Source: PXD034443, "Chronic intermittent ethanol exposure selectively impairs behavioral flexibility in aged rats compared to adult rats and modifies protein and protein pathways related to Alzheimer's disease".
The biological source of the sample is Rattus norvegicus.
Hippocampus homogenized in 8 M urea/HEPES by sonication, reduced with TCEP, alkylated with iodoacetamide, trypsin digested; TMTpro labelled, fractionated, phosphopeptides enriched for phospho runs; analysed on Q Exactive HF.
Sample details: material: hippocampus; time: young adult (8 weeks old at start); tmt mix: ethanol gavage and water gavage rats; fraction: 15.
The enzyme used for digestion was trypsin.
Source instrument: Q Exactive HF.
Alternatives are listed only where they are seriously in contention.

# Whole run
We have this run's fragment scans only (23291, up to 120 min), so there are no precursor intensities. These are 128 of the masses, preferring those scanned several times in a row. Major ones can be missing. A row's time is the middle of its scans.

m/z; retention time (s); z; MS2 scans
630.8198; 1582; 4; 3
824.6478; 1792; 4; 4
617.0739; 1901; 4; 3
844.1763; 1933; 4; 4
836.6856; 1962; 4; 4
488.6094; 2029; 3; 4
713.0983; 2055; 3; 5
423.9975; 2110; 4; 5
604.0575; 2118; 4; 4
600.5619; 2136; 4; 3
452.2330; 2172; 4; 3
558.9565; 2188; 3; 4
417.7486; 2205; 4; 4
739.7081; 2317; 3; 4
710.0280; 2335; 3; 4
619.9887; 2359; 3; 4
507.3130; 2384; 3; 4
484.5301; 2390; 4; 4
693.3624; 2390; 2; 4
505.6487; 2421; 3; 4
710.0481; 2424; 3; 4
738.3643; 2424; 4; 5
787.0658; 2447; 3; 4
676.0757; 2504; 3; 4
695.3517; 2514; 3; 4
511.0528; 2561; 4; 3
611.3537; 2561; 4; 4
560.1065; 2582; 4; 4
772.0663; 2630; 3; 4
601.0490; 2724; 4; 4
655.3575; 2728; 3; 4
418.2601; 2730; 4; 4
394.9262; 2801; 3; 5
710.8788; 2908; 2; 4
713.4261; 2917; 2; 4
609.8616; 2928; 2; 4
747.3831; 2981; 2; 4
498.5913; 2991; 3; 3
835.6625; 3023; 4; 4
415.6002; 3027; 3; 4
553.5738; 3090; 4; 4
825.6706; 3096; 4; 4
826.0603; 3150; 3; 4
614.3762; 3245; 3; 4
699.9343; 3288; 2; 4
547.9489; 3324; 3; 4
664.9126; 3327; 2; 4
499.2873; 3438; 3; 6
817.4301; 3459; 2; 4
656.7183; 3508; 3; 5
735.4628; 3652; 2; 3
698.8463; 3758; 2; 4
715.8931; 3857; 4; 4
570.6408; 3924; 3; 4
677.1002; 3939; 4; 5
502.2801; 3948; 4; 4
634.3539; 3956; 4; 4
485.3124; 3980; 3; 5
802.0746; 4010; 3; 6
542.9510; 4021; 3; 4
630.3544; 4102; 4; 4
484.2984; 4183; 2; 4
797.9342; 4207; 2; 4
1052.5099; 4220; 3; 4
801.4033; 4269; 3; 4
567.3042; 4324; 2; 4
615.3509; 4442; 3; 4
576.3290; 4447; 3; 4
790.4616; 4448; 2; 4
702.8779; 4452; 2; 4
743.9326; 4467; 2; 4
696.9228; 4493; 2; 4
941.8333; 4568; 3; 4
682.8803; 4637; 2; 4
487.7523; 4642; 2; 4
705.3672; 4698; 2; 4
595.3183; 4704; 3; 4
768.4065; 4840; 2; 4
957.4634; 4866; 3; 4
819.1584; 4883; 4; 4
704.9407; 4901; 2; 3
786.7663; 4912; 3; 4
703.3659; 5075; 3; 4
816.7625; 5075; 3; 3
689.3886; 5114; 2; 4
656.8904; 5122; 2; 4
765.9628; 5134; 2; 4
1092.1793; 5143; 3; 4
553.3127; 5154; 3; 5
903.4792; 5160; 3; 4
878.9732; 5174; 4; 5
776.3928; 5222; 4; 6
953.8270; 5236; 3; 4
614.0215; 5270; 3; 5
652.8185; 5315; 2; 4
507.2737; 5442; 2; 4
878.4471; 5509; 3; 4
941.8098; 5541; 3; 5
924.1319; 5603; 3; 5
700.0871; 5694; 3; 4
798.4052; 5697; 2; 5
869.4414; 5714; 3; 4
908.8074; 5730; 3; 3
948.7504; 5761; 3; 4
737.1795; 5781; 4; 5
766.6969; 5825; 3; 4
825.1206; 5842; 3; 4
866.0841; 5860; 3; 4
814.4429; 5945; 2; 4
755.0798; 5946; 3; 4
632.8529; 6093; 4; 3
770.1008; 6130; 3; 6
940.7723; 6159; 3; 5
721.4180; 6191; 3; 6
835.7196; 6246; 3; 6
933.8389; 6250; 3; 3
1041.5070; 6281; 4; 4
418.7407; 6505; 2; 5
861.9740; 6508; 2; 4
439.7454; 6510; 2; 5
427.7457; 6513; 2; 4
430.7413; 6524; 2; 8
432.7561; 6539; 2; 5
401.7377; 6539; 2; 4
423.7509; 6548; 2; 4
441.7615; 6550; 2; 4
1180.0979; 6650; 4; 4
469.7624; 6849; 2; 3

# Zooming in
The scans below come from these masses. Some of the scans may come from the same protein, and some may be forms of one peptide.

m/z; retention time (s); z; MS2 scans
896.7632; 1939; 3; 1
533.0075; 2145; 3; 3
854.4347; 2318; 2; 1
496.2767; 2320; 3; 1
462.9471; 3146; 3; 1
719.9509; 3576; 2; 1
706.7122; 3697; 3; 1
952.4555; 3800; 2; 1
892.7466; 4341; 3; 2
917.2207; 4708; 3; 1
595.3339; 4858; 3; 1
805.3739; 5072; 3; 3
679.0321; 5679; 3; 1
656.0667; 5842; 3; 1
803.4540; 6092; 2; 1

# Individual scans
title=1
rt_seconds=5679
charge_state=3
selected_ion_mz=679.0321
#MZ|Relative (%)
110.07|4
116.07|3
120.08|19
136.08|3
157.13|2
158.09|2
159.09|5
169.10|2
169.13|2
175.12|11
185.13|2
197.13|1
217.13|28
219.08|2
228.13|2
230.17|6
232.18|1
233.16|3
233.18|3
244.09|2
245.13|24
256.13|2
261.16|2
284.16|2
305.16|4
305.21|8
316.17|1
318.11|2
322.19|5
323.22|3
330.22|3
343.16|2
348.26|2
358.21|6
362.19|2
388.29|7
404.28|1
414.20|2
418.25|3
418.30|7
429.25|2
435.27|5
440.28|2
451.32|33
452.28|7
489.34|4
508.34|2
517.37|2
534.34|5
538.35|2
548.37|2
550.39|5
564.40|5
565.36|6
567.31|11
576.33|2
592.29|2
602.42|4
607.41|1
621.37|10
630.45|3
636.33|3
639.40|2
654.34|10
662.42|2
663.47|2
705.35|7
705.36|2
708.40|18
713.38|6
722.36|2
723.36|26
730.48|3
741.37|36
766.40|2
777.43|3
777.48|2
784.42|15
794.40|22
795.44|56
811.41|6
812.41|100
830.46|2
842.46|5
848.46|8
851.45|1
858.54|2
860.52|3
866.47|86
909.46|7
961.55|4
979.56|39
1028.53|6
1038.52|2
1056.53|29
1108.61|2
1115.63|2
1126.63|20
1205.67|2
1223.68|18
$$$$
Peak identities:
- F immonium, 120.08
- int IA-CO, 157.13
- y1-NH3, 158.09
- int AP, 169.10
- y1, 175.12
- int IA, 185.13
- int PF-CO, 217.13
- int FI-CO, 233.16
- int PF, 245.13
- int FI, 261.16
- y2-NH3, 305.16
- cleaved tag, 305.21
- int APF, 316.17
- y2, 322.19
- int SSAP, 343.16
- int PFI, 358.21
- y3-NH3, 418.25
- int APFI, 429.25
- y3, 435.27
- b1, 452.28
- y4, 534.34
- b2, 567.31
- y5, 621.37
- b3-H2O, 636.33
- b3, 654.34
- y6, 708.40
- a4, 713.38
- b4-H2O, 723.36
- b4, 741.37
- a5, 784.42
- b5-H2O, 794.40
- y7, 795.44
- b5, 812.41
- y8-H2O, 848.46
- y8, 866.47
- b6, 909.46
- y9-H2O, 961.55
- y9, 979.56
- a7, 1028.53
- b7-H2O, 1038.52
- b7, 1056.53
- y10-H2O, 1108.61
- y10, 1126.63
- y11-H2O, 1205.67
- y11, 1223.68
Assignment: (tmtpro)-FDSSAPFIASSSVLFR (near certain)

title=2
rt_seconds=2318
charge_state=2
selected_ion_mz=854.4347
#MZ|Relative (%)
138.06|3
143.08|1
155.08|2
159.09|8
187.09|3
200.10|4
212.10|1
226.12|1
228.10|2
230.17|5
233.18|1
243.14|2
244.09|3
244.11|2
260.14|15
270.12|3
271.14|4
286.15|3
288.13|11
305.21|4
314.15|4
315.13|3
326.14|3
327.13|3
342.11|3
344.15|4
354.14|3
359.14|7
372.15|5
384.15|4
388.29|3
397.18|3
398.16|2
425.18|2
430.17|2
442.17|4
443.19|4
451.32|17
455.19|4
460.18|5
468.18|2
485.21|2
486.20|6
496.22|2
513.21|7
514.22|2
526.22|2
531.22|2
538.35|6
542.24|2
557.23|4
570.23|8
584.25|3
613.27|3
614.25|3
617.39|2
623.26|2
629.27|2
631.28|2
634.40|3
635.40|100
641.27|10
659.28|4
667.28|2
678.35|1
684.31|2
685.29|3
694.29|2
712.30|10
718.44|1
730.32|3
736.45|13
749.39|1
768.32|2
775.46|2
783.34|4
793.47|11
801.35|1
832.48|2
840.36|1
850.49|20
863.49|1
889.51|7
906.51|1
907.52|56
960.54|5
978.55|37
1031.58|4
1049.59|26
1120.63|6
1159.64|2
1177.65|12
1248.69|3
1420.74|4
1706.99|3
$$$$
Peak identities:
- int AA, 143.08
- W immonium, 159.09
- int AGA, 200.10
- int GDA, 244.09
- int WG, 244.11
- a2, 260.14
- b2-H2O, 270.12
- int AGAA, 271.14
- b2, 288.13
- cleaved tag, 305.21
- int DAGA, 315.13
- int WGD, 359.14
- int WGDA, 430.17
- b4-H2O, 442.17
- y1, 451.32
- b4, 460.18
- b5-H2O, 513.21
- b5, 531.22
- y2, 538.35
- b6-H2O, 570.23
- y3-H2O, 617.39
- a7, 631.28
- y3, 635.40
- b7-H2O, 641.27
- b7, 659.28
- b8-H2O, 712.30
- y4-H2O, 718.44
- b8, 730.32
- y4, 736.45
- y5-H2O, 775.46
- b9-H2O, 783.34
- y5, 793.47
- b9, 801.35
- y6-H2O, 832.48
- b10-H2O, 840.36
- y6, 850.49
- y7-H2O, 889.51
- y7, 907.52
- y8-H2O, 960.54
- y8, 978.55
- y9-H2O, 1031.58
- y9, 1049.59
- y10, 1120.63
- y11-H2O, 1159.64
- y11, 1177.65
- y12, 1248.69
- y14, 1420.74
Assignment: TWGDAGAAAGGGTPSK(tmtpro) (near certain)

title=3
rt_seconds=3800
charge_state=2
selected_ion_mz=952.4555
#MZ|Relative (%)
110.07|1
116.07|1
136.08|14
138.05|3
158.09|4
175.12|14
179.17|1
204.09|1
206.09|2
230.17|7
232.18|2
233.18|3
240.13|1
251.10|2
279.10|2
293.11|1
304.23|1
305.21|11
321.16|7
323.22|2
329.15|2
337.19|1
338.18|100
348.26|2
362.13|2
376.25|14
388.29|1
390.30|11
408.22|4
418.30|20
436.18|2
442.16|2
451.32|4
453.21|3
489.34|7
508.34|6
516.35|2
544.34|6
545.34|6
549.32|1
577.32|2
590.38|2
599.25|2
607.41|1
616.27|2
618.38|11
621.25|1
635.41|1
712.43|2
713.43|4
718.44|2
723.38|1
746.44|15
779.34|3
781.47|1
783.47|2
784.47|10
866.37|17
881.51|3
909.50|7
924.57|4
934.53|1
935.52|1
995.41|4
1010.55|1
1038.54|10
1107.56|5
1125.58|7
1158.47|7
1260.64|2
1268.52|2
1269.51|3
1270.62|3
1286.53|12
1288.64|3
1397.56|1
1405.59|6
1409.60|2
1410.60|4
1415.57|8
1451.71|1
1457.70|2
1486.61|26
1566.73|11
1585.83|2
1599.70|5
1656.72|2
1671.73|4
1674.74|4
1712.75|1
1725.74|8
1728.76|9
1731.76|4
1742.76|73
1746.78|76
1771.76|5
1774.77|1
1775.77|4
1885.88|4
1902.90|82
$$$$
Peak identities:
- Y immonium, 136.08
- y1-NH3, 158.09
- y1, 175.12
- int SY, 251.10
- int YD, 279.10
- int YE, 293.11
- cleaved tag, 305.21
- y2-NH3, 321.16
- int AEQ, 329.15
- y2, 338.18
- a1, 390.30
- b1, 418.30
- y3-NH3, 436.18
- int YYD, 442.16
- y3, 453.21
- b2, 489.34
- a3, 590.38
- y4-NH3, 599.25
- y4, 616.27
- b3, 618.38
- a4, 718.44
- b4, 746.44
- y5, 779.34
- y6, 866.37
- a5, 881.51
- b5, 909.50
- y7, 995.41
- a6, 1010.55
- b6, 1038.54
- b7-H2O, 1107.56
- b7, 1125.58
- y8, 1158.47
- a8, 1260.64
- y9-H2O, 1268.52
- y9-NH3, 1269.51
- b8-H2O, 1270.62
- y9, 1286.53
- b8, 1288.64
- y10-H2O, 1397.56
- y10, 1415.57
- b9, 1451.71
- y11, 1486.61
- b10, 1566.73
Assignment: (tmtpro)-IAEQYESYYDYR (near certain)

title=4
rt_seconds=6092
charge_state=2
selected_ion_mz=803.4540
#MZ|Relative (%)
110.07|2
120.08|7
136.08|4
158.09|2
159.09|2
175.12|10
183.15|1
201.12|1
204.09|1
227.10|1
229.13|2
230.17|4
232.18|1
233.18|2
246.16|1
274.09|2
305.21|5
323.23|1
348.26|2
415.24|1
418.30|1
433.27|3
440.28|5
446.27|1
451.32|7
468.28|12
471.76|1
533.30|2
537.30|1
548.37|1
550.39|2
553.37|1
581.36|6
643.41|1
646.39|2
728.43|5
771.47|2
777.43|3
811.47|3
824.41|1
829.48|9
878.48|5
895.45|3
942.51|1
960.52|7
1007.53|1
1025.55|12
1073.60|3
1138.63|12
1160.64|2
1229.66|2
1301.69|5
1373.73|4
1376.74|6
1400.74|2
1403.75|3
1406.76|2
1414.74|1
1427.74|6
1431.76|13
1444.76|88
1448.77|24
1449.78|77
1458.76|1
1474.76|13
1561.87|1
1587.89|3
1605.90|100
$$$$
Peak identities:
- F immonium, 120.08
- Y immonium, 136.08
- y1-NH3, 158.09
- y1, 175.12
- y2-NH3, 229.13
- y2, 246.16
- cleaved tag, 305.21
- a1, 440.28
- y4, 446.27
- b1, 468.28
- y5, 533.30
- a2, 553.37
- b2, 581.36
- y6, 646.39
- b3, 728.43
- y7, 777.43
- b4-H2O, 811.47
- b4, 829.48
- y8, 878.48
- b5-H2O, 942.51
- b5, 960.52
- y9-H2O, 1007.53
- y9, 1025.55
- b6, 1073.60
- y10, 1138.63
- b7, 1160.64
- b8-H2O, 1229.66
- precursor, 1605.90
Assignment: (tmtpro)-YIFTMLSSLAR (near certain)

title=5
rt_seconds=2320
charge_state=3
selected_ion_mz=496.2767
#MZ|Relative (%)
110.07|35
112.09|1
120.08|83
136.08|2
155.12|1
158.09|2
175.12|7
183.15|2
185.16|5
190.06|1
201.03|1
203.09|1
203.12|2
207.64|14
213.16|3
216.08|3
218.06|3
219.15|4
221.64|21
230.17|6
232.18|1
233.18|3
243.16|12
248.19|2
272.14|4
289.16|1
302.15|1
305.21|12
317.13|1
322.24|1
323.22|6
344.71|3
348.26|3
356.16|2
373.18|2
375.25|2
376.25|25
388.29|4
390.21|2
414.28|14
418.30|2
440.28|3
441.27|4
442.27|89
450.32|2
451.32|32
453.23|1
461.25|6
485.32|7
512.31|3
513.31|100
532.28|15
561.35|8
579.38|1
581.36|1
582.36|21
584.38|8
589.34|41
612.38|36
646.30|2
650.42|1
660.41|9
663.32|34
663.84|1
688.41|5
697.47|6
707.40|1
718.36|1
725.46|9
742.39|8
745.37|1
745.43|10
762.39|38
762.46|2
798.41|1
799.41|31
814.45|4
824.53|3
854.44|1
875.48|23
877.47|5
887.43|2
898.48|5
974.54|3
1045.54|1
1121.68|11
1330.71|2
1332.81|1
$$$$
Peak identities:
- H immonium, 110.07
- F immonium, 120.08
- int GC(cam)-CO, 190.06
- int GC(cam), 218.06
- b1(2+), 221.64
- cleaved tag, 305.21
- int VGC(cam), 317.13
- b3(2+), 344.71
- a1, 414.28
- b1, 442.27
- y1, 451.32
- b5(2+), 453.23
- a2, 561.35
- y2, 582.36
- b2, 589.34
- a3, 660.41
- b3, 688.41
- y3, 742.39
- b4, 745.43
- y4, 799.41
- y5, 898.48
- y6, 1045.54
Assignment: (tmtpro)-HFVGC(cam)MK(tmtpro) (near certain)

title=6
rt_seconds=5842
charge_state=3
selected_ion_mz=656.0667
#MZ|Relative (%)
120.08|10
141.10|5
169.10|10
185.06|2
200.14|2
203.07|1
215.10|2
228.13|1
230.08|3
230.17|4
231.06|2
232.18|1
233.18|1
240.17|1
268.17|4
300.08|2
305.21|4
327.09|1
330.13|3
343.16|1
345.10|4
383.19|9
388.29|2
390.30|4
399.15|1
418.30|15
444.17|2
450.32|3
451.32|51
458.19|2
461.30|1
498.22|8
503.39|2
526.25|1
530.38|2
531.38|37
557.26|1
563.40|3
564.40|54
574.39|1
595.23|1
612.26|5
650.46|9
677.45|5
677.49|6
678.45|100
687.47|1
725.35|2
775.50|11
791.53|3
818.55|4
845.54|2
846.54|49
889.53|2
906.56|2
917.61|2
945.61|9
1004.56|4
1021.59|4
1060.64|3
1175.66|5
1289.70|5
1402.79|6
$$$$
Peak identities:
- F immonium, 120.08
- int PA-CO, 141.10
- int PA, 169.10
- int NL-CO, 200.14
- int DD-CO, 203.07
- int VD, 215.10
- int NL, 228.13
- int DN, 230.08
- int DD, 231.06
- int PAV, 268.17
- cleaved tag, 305.21
- int VDD, 330.13
- int DNL, 343.16
- int DDN, 345.10
- int PAVD, 383.19
- a1, 390.30
- b1, 418.30
- int VDDN, 444.17
- y1, 451.32
- int DDNL, 458.19
- int PAVDD, 498.22
- a2, 503.39
- b2, 531.38
- y2, 564.40
- int PAVDDN, 612.26
- a3, 650.46
- y3, 677.49
- b3, 678.45
- b4, 775.50
- y4, 791.53
- a5, 818.55
- b5, 846.54
- y5-NH3, 889.53
- y5, 906.56
- a6, 917.61
- b6, 945.61
- y6-NH3, 1004.56
- y6, 1021.59
- b7, 1060.64
- b8, 1175.66
- b9, 1289.70
- b10, 1402.79
Assignment: (tmtpro)-LLFPAVDDNLLK(tmtpro) (near certain)

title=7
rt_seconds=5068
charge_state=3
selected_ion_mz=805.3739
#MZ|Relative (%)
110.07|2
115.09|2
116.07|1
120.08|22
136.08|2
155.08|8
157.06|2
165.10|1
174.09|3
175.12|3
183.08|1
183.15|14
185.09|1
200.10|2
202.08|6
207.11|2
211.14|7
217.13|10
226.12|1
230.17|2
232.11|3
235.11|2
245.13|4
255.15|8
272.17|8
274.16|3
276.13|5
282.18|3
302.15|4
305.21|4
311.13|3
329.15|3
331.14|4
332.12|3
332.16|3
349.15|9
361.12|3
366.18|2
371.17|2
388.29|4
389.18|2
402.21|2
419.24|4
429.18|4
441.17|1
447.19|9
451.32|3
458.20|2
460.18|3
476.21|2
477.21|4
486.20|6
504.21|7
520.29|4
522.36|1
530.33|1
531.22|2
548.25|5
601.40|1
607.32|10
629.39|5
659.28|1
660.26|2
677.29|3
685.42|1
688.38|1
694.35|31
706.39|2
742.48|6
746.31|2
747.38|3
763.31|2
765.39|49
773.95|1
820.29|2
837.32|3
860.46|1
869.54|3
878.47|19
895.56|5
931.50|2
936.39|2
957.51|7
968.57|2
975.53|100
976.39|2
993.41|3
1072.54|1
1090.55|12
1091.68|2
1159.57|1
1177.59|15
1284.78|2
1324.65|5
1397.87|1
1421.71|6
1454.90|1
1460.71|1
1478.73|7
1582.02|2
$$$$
Peak identities:
- F immonium, 120.08
- int GP, 155.08
- a2, 174.09
- y1, 175.12
- int PL-CO, 183.15
- int QA, 200.10
- b2, 202.08
- int SF-CO, 207.11
- int PL, 211.14
- int PF-CO, 217.13
- int SF, 235.11
- int PF, 245.13
- y2-NH3, 255.15
- y2, 272.17
- int FQ, 276.13
- int PLA, 282.18
- int GPF, 302.15
- int QAE, 329.15
- b3-H2O, 331.14
- b3-NH3, 332.12
- int PFS, 332.16
- b3, 349.15
- int AEC(cam), 361.12
- int GPFS, 389.18
- y3-NH3, 402.21
- y3, 419.24
- int PFSD, 447.19
- b4-NH3, 460.18
- int FQAE, 476.21
- b4, 477.21
- y4, 520.29
- b5-NH3, 531.22
- b5, 548.25
- y5, 607.32
- b6-H2O, 659.28
- b6-NH3, 660.26
- b6, 677.29
- y6, 694.35
- y7-H2O, 747.38
- y7, 765.39
- b7-NH3, 820.29
- b7, 837.32
- y8-H2O, 860.46
- y8, 878.47
- b8, 936.39
- y9-H2O, 957.51
- y9, 975.53
- b9-NH3, 976.39
- b9, 993.41
- y10-H2O, 1072.54
- y10, 1090.55
- y11-H2O, 1159.57
- y11, 1177.59
- y12, 1324.65
- y13, 1421.71
- y14-H2O, 1460.71
- y14, 1478.73
Assignment: NSFQAEC(cam)VGPFSDPLASSTFPR (near certain)

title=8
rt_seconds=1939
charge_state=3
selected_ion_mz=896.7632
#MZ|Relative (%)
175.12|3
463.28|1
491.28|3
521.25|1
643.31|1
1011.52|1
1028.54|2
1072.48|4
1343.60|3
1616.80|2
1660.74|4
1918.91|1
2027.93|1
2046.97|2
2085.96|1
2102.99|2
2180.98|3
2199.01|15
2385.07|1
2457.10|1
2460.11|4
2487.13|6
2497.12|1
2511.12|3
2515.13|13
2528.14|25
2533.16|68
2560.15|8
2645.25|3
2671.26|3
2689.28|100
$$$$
Peak identities:
- y1, 175.12
- a2, 463.28
- b2, 491.28
- y6, 643.31
- b8-NH3, 1011.52
- b8, 1028.54
- y10, 1072.48
- y13, 1343.60
- b14, 1616.80
- y16, 1660.74
- y20, 2027.93
- b19-NH3, 2085.96
- b19, 2102.99
- y22-NH3, 2180.98
- b23-NH3, 2497.12
Assignment: (tmtpro)-GEP(ox)GPGGRP(ox)GFP(ox)GTP(ox)GMQGPQGER (long shot); or (tmtpro)-GEP(ox)GPGGRP(ox)GFP(ox)GTPGM(ox)QGPQGER (long shot)
Positional isomers that this scan does not fully resolve.

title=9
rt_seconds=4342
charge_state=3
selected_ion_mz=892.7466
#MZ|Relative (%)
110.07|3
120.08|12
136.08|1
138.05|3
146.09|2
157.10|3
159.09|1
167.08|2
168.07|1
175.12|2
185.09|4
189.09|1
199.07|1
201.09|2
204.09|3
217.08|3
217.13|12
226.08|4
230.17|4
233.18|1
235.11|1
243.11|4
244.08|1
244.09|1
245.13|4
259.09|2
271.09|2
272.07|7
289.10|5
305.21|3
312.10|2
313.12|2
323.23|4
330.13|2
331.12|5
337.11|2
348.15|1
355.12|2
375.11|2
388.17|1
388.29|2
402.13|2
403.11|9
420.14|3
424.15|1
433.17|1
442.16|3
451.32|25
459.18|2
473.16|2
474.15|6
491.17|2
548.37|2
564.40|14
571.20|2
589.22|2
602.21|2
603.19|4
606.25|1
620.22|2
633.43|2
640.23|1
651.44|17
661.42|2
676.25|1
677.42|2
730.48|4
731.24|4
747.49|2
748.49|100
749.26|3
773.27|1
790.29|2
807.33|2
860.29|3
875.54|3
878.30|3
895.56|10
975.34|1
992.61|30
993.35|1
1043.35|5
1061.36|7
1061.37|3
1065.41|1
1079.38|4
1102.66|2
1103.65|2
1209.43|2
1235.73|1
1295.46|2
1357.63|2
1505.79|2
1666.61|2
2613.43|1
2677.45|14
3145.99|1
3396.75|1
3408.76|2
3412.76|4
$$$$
Peak identities:
- F immonium, 120.08
- int PS-CO, 157.10
- int PS-H2O, 167.08
- int PS, 185.09
- int SE-CO, 189.09
- int SE-H2O, 199.07
- int AE, 201.09
- int SE, 217.08
- int PF-CO, 217.13
- int EN-H2O, 226.08
- int SF, 235.11
- int NQ, 243.11
- int EN, 244.09
- int PF, 245.13
- int EE, 259.09
- b2-H2O, 271.09
- b2-NH3, 272.07
- b2, 289.10
- cleaved tag, 305.21
- int ENS-H2O, 313.12
- int AEE, 330.13
- int ENS, 331.12
- b3-H2O, 402.13
- b3-NH3, 403.11
- b3, 420.14
- y1, 451.32
- int SENQ, 459.18
- b4-H2O, 473.16
- b4-NH3, 474.15
- b4, 491.17
- y2, 564.40
- b5-H2O, 602.21
- b5-NH3, 603.19
- b5, 620.22
- y3-H2O, 633.43
- y3, 651.44
- y4-H2O, 730.48
- y4, 748.49
- b6, 749.26
- b7-H2O, 860.29
- b7, 878.30
- y5, 895.56
- y6, 992.61
- b9-H2O, 1061.37
- b9, 1079.38
- y7-H2O, 1102.66
- y7-NH3, 1103.65
- b11-H2O, 1295.46
- b14-H2O, 1666.61
Assignment: QC(cam)MAEEENSFSENQPFPSLK(tmtpro) (near certain)

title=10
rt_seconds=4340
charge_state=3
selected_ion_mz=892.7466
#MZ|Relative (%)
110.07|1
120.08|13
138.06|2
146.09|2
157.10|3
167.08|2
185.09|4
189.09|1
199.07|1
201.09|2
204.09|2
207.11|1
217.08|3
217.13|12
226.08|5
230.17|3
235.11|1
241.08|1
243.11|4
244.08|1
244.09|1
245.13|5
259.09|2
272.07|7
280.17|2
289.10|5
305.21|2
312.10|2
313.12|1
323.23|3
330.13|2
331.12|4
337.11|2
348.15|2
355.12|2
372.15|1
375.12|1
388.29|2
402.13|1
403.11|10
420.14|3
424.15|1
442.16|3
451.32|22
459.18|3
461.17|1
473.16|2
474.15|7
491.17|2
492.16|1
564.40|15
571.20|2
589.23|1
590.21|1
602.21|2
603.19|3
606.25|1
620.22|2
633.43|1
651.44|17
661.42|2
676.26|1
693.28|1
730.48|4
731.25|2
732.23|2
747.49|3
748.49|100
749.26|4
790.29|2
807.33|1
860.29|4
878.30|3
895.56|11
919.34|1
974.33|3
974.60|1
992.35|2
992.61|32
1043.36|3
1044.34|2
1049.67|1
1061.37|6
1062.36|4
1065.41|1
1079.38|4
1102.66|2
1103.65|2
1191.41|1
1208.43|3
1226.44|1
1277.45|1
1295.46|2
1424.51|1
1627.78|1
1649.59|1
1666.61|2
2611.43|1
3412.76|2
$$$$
Same precursor as scan 9 and at about the same time. Recurring here: that scan's b7, b9, y1, y2, y3, y4, y5 and y6.
Peak identities:
- F immonium, 120.08
- int PS-CO, 157.10
- int PS-H2O, 167.08
- int PS, 185.09
- int SE-CO, 189.09
- int SE-H2O, 199.07
- int AE, 201.09
- int SF-CO, 207.11
- int SE, 217.08
- int PF-CO, 217.13
- int EN-H2O, 226.08
- int SF, 235.11
- int EE-H2O, 241.08
- int NQ, 243.11
- int EN, 244.09
- int PF, 245.13
- int EE, 259.09
- b2-NH3, 272.07
- b2, 289.10
- cleaved tag, 305.21
- int ENS-H2O, 313.12
- int AEE, 330.13
- int ENS, 331.12
- int ENQ, 372.15
- b3-H2O, 402.13
- b3-NH3, 403.11
- b3, 420.14
- y1, 451.32
- int SENQ, 459.18
- int MAEE, 461.17
- b4-H2O, 473.16
- b4-NH3, 474.15
- b4, 491.17
- int C(cam)MAE, 492.16
- y2, 564.40
- b5-H2O, 602.21
- b5-NH3, 603.19
- b5, 620.22
- y3-H2O, 633.43
- y3, 651.44
- y4-H2O, 730.48
- b6-H2O, 731.25
- b6-NH3, 732.23
- y4, 748.49
- b6, 749.26
- b7-H2O, 860.29
- b7, 878.30
- y5, 895.56
- b8-H2O, 974.33
- y6-H2O, 974.60
- b8, 992.35
- y6, 992.61
- b9-H2O, 1061.37
- b9-NH3, 1062.36
- b9, 1079.38
- y7-H2O, 1102.66
- y7-NH3, 1103.65
- b10-H2O, 1208.43
- b10, 1226.44
- b11-H2O, 1295.46
- b12-H2O, 1424.51
- b14-H2O, 1666.61
Assignment: QC(cam)MAEEENSFSENQPFPSLK(tmtpro) (near certain)

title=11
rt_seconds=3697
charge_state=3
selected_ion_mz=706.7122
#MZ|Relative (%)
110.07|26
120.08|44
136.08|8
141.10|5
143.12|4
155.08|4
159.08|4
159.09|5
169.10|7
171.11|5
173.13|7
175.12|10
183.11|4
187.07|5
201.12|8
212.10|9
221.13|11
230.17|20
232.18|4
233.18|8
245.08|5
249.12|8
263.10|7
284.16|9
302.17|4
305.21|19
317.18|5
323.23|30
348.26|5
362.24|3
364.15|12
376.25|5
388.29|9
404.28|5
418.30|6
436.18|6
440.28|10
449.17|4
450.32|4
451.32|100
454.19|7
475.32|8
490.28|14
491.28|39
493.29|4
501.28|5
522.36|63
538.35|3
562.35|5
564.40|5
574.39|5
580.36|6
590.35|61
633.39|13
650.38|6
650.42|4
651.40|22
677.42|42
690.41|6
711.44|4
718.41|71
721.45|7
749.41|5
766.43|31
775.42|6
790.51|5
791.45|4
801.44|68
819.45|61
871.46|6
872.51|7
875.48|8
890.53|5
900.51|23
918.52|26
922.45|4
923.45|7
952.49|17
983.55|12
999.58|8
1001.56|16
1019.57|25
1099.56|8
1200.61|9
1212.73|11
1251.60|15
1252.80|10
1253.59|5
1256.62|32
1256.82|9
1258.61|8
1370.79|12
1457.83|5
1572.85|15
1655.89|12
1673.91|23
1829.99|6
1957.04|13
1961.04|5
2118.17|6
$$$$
Peak identities:
- F immonium, 120.08
- int DA-CO, 159.08
- int TV-CO, 173.13
- int TV-H2O, 183.11
- int DA, 187.07
- int TV, 201.12
- int TF-CO, 221.13
- int DE, 245.08
- int TF, 249.12
- int FD, 263.10
- int TVT-H2O, 284.16
- int TVT, 302.17
- cleaved tag, 305.21
- b1, 362.24
- int TFD, 364.15
- int FDAD, 449.17
- y1, 451.32
- b2, 491.28
- y2, 522.36
- a3, 562.35
- b3, 590.35
- y3-H2O, 633.39
- y3, 651.40
- a4, 690.41
- b4, 718.41
- y4-NH3, 749.41
- y4, 766.43
- a5, 791.45
- b5-H2O, 801.44
- b5, 819.45
- a6, 890.53
- b6-H2O, 900.51
- b6, 918.52
- y6, 952.49
- b7-H2O, 1001.56
- b7, 1019.57
- y7, 1099.56
- y8, 1200.61
Assignment: (tmtpro)-GEVQTVTFDADEAK(tmtpro) (near certain)

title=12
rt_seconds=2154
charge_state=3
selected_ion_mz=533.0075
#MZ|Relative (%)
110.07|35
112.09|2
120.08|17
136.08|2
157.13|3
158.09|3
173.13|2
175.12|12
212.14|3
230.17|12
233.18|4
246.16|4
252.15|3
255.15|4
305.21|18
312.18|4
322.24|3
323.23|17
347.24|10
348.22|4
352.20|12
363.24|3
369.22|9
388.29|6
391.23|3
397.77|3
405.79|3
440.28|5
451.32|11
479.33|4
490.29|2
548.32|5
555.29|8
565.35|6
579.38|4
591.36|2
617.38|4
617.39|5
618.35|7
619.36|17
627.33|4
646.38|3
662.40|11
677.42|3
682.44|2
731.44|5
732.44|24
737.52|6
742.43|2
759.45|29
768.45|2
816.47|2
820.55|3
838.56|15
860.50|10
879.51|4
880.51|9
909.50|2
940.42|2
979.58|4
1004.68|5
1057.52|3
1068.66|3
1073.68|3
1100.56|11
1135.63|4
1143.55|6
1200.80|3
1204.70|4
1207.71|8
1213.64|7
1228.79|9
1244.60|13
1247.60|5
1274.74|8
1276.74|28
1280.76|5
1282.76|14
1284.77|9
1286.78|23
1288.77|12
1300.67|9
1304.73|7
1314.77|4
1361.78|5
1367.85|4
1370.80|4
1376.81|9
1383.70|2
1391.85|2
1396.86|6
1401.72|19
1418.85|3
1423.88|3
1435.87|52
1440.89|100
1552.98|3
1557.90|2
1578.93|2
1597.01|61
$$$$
Peak identities:
- R-NH3 immonium, 112.09
- y1-NH3, 158.09
- y1, 175.12
- y2-NH3, 255.15
- cleaved tag, 305.21
- y3-NH3, 352.20
- y3, 369.22
- y5-NH3, 548.32
- y5, 565.35
- y6, 662.40
- b1, 737.52
- y7-NH3, 742.43
- y7, 759.45
- b2-H2O, 820.55
- b2, 838.56
- y8, 860.50
- a6, 1200.80
- b6, 1228.79
- precursor, 1597.01
Assignment: (tmtpro)-K(tmtpro)TPPPVPPR (near certain)

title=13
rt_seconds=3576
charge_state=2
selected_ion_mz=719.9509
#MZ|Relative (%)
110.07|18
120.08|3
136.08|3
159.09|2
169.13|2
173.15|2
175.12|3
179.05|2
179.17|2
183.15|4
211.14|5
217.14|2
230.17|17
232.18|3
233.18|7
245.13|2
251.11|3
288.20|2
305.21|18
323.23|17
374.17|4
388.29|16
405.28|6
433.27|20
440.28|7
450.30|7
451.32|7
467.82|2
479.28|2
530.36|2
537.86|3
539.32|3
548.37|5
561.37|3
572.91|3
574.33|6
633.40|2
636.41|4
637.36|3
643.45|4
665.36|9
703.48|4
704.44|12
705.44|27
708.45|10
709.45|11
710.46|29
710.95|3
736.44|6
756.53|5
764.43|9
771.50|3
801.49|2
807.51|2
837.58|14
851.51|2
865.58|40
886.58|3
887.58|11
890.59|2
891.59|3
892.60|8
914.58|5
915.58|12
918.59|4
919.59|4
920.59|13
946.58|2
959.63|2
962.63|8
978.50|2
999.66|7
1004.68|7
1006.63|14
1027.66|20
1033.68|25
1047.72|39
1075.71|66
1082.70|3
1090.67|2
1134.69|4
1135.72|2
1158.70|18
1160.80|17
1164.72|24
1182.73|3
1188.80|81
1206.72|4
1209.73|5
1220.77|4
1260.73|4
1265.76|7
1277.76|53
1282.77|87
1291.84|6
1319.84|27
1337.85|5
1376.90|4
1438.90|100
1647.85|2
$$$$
Peak identities:
- y2, 251.11
- cleaved tag, 305.21
- a1, 405.28
- b1, 433.27
- y5, 574.33
- int K(tmtpro)PI, 643.45
- precursor-H2O(2+), 710.95
- int K(tmtpro)PIL, 756.53
- a2, 837.58
- b2, 865.58
- b3, 962.63
- y6, 1006.63
- a4, 1047.72
- b4, 1075.71
- a5, 1160.80
- b5, 1188.80
- a6, 1291.84
- b6, 1319.84
- precursor, 1438.90
Assignment: (tmtpro)-QK(tmtpro)PILMT (near certain)

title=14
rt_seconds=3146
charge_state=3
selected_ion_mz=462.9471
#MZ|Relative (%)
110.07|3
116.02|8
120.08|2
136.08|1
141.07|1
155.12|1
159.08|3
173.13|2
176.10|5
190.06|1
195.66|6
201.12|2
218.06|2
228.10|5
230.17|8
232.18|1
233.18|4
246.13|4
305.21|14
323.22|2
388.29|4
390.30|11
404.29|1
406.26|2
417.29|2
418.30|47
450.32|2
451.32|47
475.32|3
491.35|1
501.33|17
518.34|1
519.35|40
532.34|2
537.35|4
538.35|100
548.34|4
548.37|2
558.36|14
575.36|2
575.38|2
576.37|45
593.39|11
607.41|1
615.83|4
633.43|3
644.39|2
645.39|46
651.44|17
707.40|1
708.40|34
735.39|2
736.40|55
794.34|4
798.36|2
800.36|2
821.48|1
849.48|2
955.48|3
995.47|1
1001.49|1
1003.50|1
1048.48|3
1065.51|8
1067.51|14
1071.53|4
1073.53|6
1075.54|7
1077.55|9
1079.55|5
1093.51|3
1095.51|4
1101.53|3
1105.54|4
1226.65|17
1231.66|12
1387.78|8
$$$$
Peak identities:
- int TG-H2O, 141.07
- int TG, 159.08
- int LS-CO, 173.13
- int GC(cam)-CO, 190.06
- int LS, 201.12
- int GC(cam), 218.06
- cleaved tag, 305.21
- a1, 390.30
- b1, 418.30
- y1, 451.32
- a2, 491.35
- b2-H2O, 501.33
- b2, 519.35
- y2, 538.35
- a3, 548.37
- b3-H2O, 558.36
- b3, 576.37
- y3-H2O, 633.43
- y3, 651.44
- a4, 708.40
- b4, 736.40
- a5, 821.48
- b5, 849.48
Assignment: (tmtpro)-ITGC(cam)LSK(tmtpro) (near certain)

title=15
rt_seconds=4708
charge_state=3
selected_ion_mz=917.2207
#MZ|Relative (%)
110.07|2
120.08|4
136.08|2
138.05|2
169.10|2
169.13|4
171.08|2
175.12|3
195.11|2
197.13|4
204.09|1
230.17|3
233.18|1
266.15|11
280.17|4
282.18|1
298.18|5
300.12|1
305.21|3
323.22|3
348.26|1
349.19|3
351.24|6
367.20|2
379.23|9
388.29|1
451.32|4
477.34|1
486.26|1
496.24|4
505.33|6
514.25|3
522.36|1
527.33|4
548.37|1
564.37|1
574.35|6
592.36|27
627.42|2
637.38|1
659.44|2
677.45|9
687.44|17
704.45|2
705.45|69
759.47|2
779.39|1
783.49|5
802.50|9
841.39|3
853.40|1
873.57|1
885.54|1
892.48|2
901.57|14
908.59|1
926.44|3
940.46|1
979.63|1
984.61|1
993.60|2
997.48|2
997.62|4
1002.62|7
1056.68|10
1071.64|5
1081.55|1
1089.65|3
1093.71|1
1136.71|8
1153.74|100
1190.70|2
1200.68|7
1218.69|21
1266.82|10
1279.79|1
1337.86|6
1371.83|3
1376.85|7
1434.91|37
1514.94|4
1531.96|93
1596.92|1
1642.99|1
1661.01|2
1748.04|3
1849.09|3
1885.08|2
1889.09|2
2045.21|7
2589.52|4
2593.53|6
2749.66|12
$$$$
Peak identities:
- int PA, 169.10
- int PV-CO, 169.13
- y1, 175.12
- int PP, 195.11
- int PV, 197.13
- int PPA, 266.15
- int SIP-H2O, 280.17
- int PAL, 282.18
- int SIP, 298.18
- cleaved tag, 305.21
- int PPAL, 379.23
- a2, 477.34
- b2, 505.33
- int PVTSE, 514.25
- y5, 527.33
- a3, 564.37
- b3-H2O, 574.35
- b3, 592.36
- int PPK(tmtpro), 627.42
- a4, 677.45
- b4-H2O, 687.44
- b4, 705.45
- b5, 802.50
- a6, 873.57
- b6, 901.57
- int PALPPK(tmtpro), 908.59
- b7-H2O, 984.61
- b7, 1002.62
- y7, 1056.68
- b8-H2O, 1071.64
- b8, 1089.65
- y8-NH3, 1136.71
- y8, 1153.74
- a9, 1190.70
- b9-H2O, 1200.68
- b9, 1218.69
- y9, 1266.82
- y10, 1337.86
- y11, 1434.91
- y12-NH3, 1514.94
- y12, 1531.96
- b13, 1596.92
- y13-H2O, 1642.99
- y13, 1661.01
- y14, 1748.04
- y15, 1849.09
- y17, 2045.21
- precursor, 2749.66
Assignment: (tmtpro)-SLSIPVTSEPPALPPK(tmtpro)PLAAR (near certain)

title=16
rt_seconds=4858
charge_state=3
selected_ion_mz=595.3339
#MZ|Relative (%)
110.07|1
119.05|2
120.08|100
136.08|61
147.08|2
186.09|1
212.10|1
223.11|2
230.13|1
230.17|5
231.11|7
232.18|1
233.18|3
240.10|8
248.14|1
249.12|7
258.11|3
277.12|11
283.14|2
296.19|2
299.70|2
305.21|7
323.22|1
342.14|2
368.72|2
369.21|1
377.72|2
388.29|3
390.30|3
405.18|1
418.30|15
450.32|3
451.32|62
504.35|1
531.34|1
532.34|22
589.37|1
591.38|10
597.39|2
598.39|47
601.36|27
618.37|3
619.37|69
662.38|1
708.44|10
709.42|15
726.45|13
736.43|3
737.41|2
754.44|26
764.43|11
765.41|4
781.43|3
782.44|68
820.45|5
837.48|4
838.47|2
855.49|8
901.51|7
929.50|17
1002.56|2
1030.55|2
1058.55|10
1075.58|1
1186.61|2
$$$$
Peak identities:
- F immonium, 120.08
- Y immonium, 136.08
- int EQ-H2O, 240.10
- int FE-CO, 249.12
- int EQ, 258.11
- int FE, 277.12
- y2(2+), 299.70
- cleaved tag, 305.21
- a1, 390.30
- int FEQ, 405.18
- b1, 418.30
- y1, 451.32
- a2, 504.35
- b2, 532.34
- a3, 591.38
- y2, 598.39
- b3-H2O, 601.36
- b3, 619.37
- y3-H2O, 708.44
- y3-NH3, 709.42
- y3, 726.45
- a4, 754.44
- b4-H2O, 764.43
- b4-NH3, 765.41
- b4, 782.44
- y4-H2O, 837.48
- y4-NH3, 838.47
- y4, 855.49
- a5, 901.51
- b5, 929.50
- y5, 1002.56
- a6, 1030.55
- b6, 1058.55
- b7, 1186.61
Assignment: (tmtpro)-LNSYFEQFK(tmtpro) (near certain)

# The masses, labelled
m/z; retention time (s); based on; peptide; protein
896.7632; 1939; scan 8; (tmtpro)-GEP(ox)GPGGRP(ox)GFP(ox)GTP(ox)GMQGPQGER (only a guess); Col12a1, if the peptide is right
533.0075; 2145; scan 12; (tmtpro)-K(tmtpro)TPPPVPPR; Dlgap1 (or a close relative)
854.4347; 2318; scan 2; TWGDAGAAAGGGTPSK(tmtpro); Prkar2b
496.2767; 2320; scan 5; (tmtpro)-HFVGC(cam)MK(tmtpro); Celsr2
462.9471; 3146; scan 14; (tmtpro)-ITGC(cam)LSK(tmtpro); Dock4
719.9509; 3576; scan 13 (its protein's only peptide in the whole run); (tmtpro)-QK(tmtpro)PILMT; Uncharacterized protein KIAA0930 homolog (Q4G008) (rests on one peptide)
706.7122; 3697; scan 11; (tmtpro)-GEVQTVTFDADEAK(tmtpro); Col12a1
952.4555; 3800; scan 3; (tmtpro)-IAEQYESYYDYR; Dock4
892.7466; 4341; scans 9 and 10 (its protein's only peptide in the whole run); QC(cam)MAEEENSFSENQPFPSLK(tmtpro); Gpcpd1 (rests on one peptide)
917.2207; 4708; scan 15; (tmtpro)-SLSIPVTSEPPALPPK(tmtpro)PLAAR; Dock4
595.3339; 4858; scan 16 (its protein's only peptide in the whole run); (tmtpro)-LNSYFEQFK(tmtpro); Inpp4a (rests on one peptide)
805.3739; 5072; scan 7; NSFQAEC(cam)VGPFSDPLASSTFPR; Dlgap1
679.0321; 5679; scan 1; (tmtpro)-FDSSAPFIASSSVLFR; Celsr2
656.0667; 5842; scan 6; (tmtpro)-LLFPAVDDNLLK(tmtpro); Top2b
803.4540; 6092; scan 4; (tmtpro)-YIFTMLSSLAR; Top2b

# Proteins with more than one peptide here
- Scans 1 and 5: 2 peptides of Cadherin EGF LAG seven-pass G-type receptor 2 (Celsr2, A6HV01). These scans cover residues 1249-1264 and 1541-1547 of its 2919 residues.
- Scans 3, 14 and 15: 3 peptides of Dedicator of cytokinesis protein 4 (Dock4, A0A8I5ZNR8). These scans cover residues 597-603, 1288-1299 and 1931-1951 of its 1978 residues.
- Scans 4 and 6: 2 peptides of DNA topoisomerase 2 (Top2b, A0A8I5Y7L4). These scans cover residues 814-836 of its 1614 residues.
- Scans 7 and 12: 2 peptides of Disks large-associated protein 1 (Dlgap1, P97836). These scans cover residues 51-72 and 556-564 of its 992 residues. 1 of the peptides could also come from a close relative.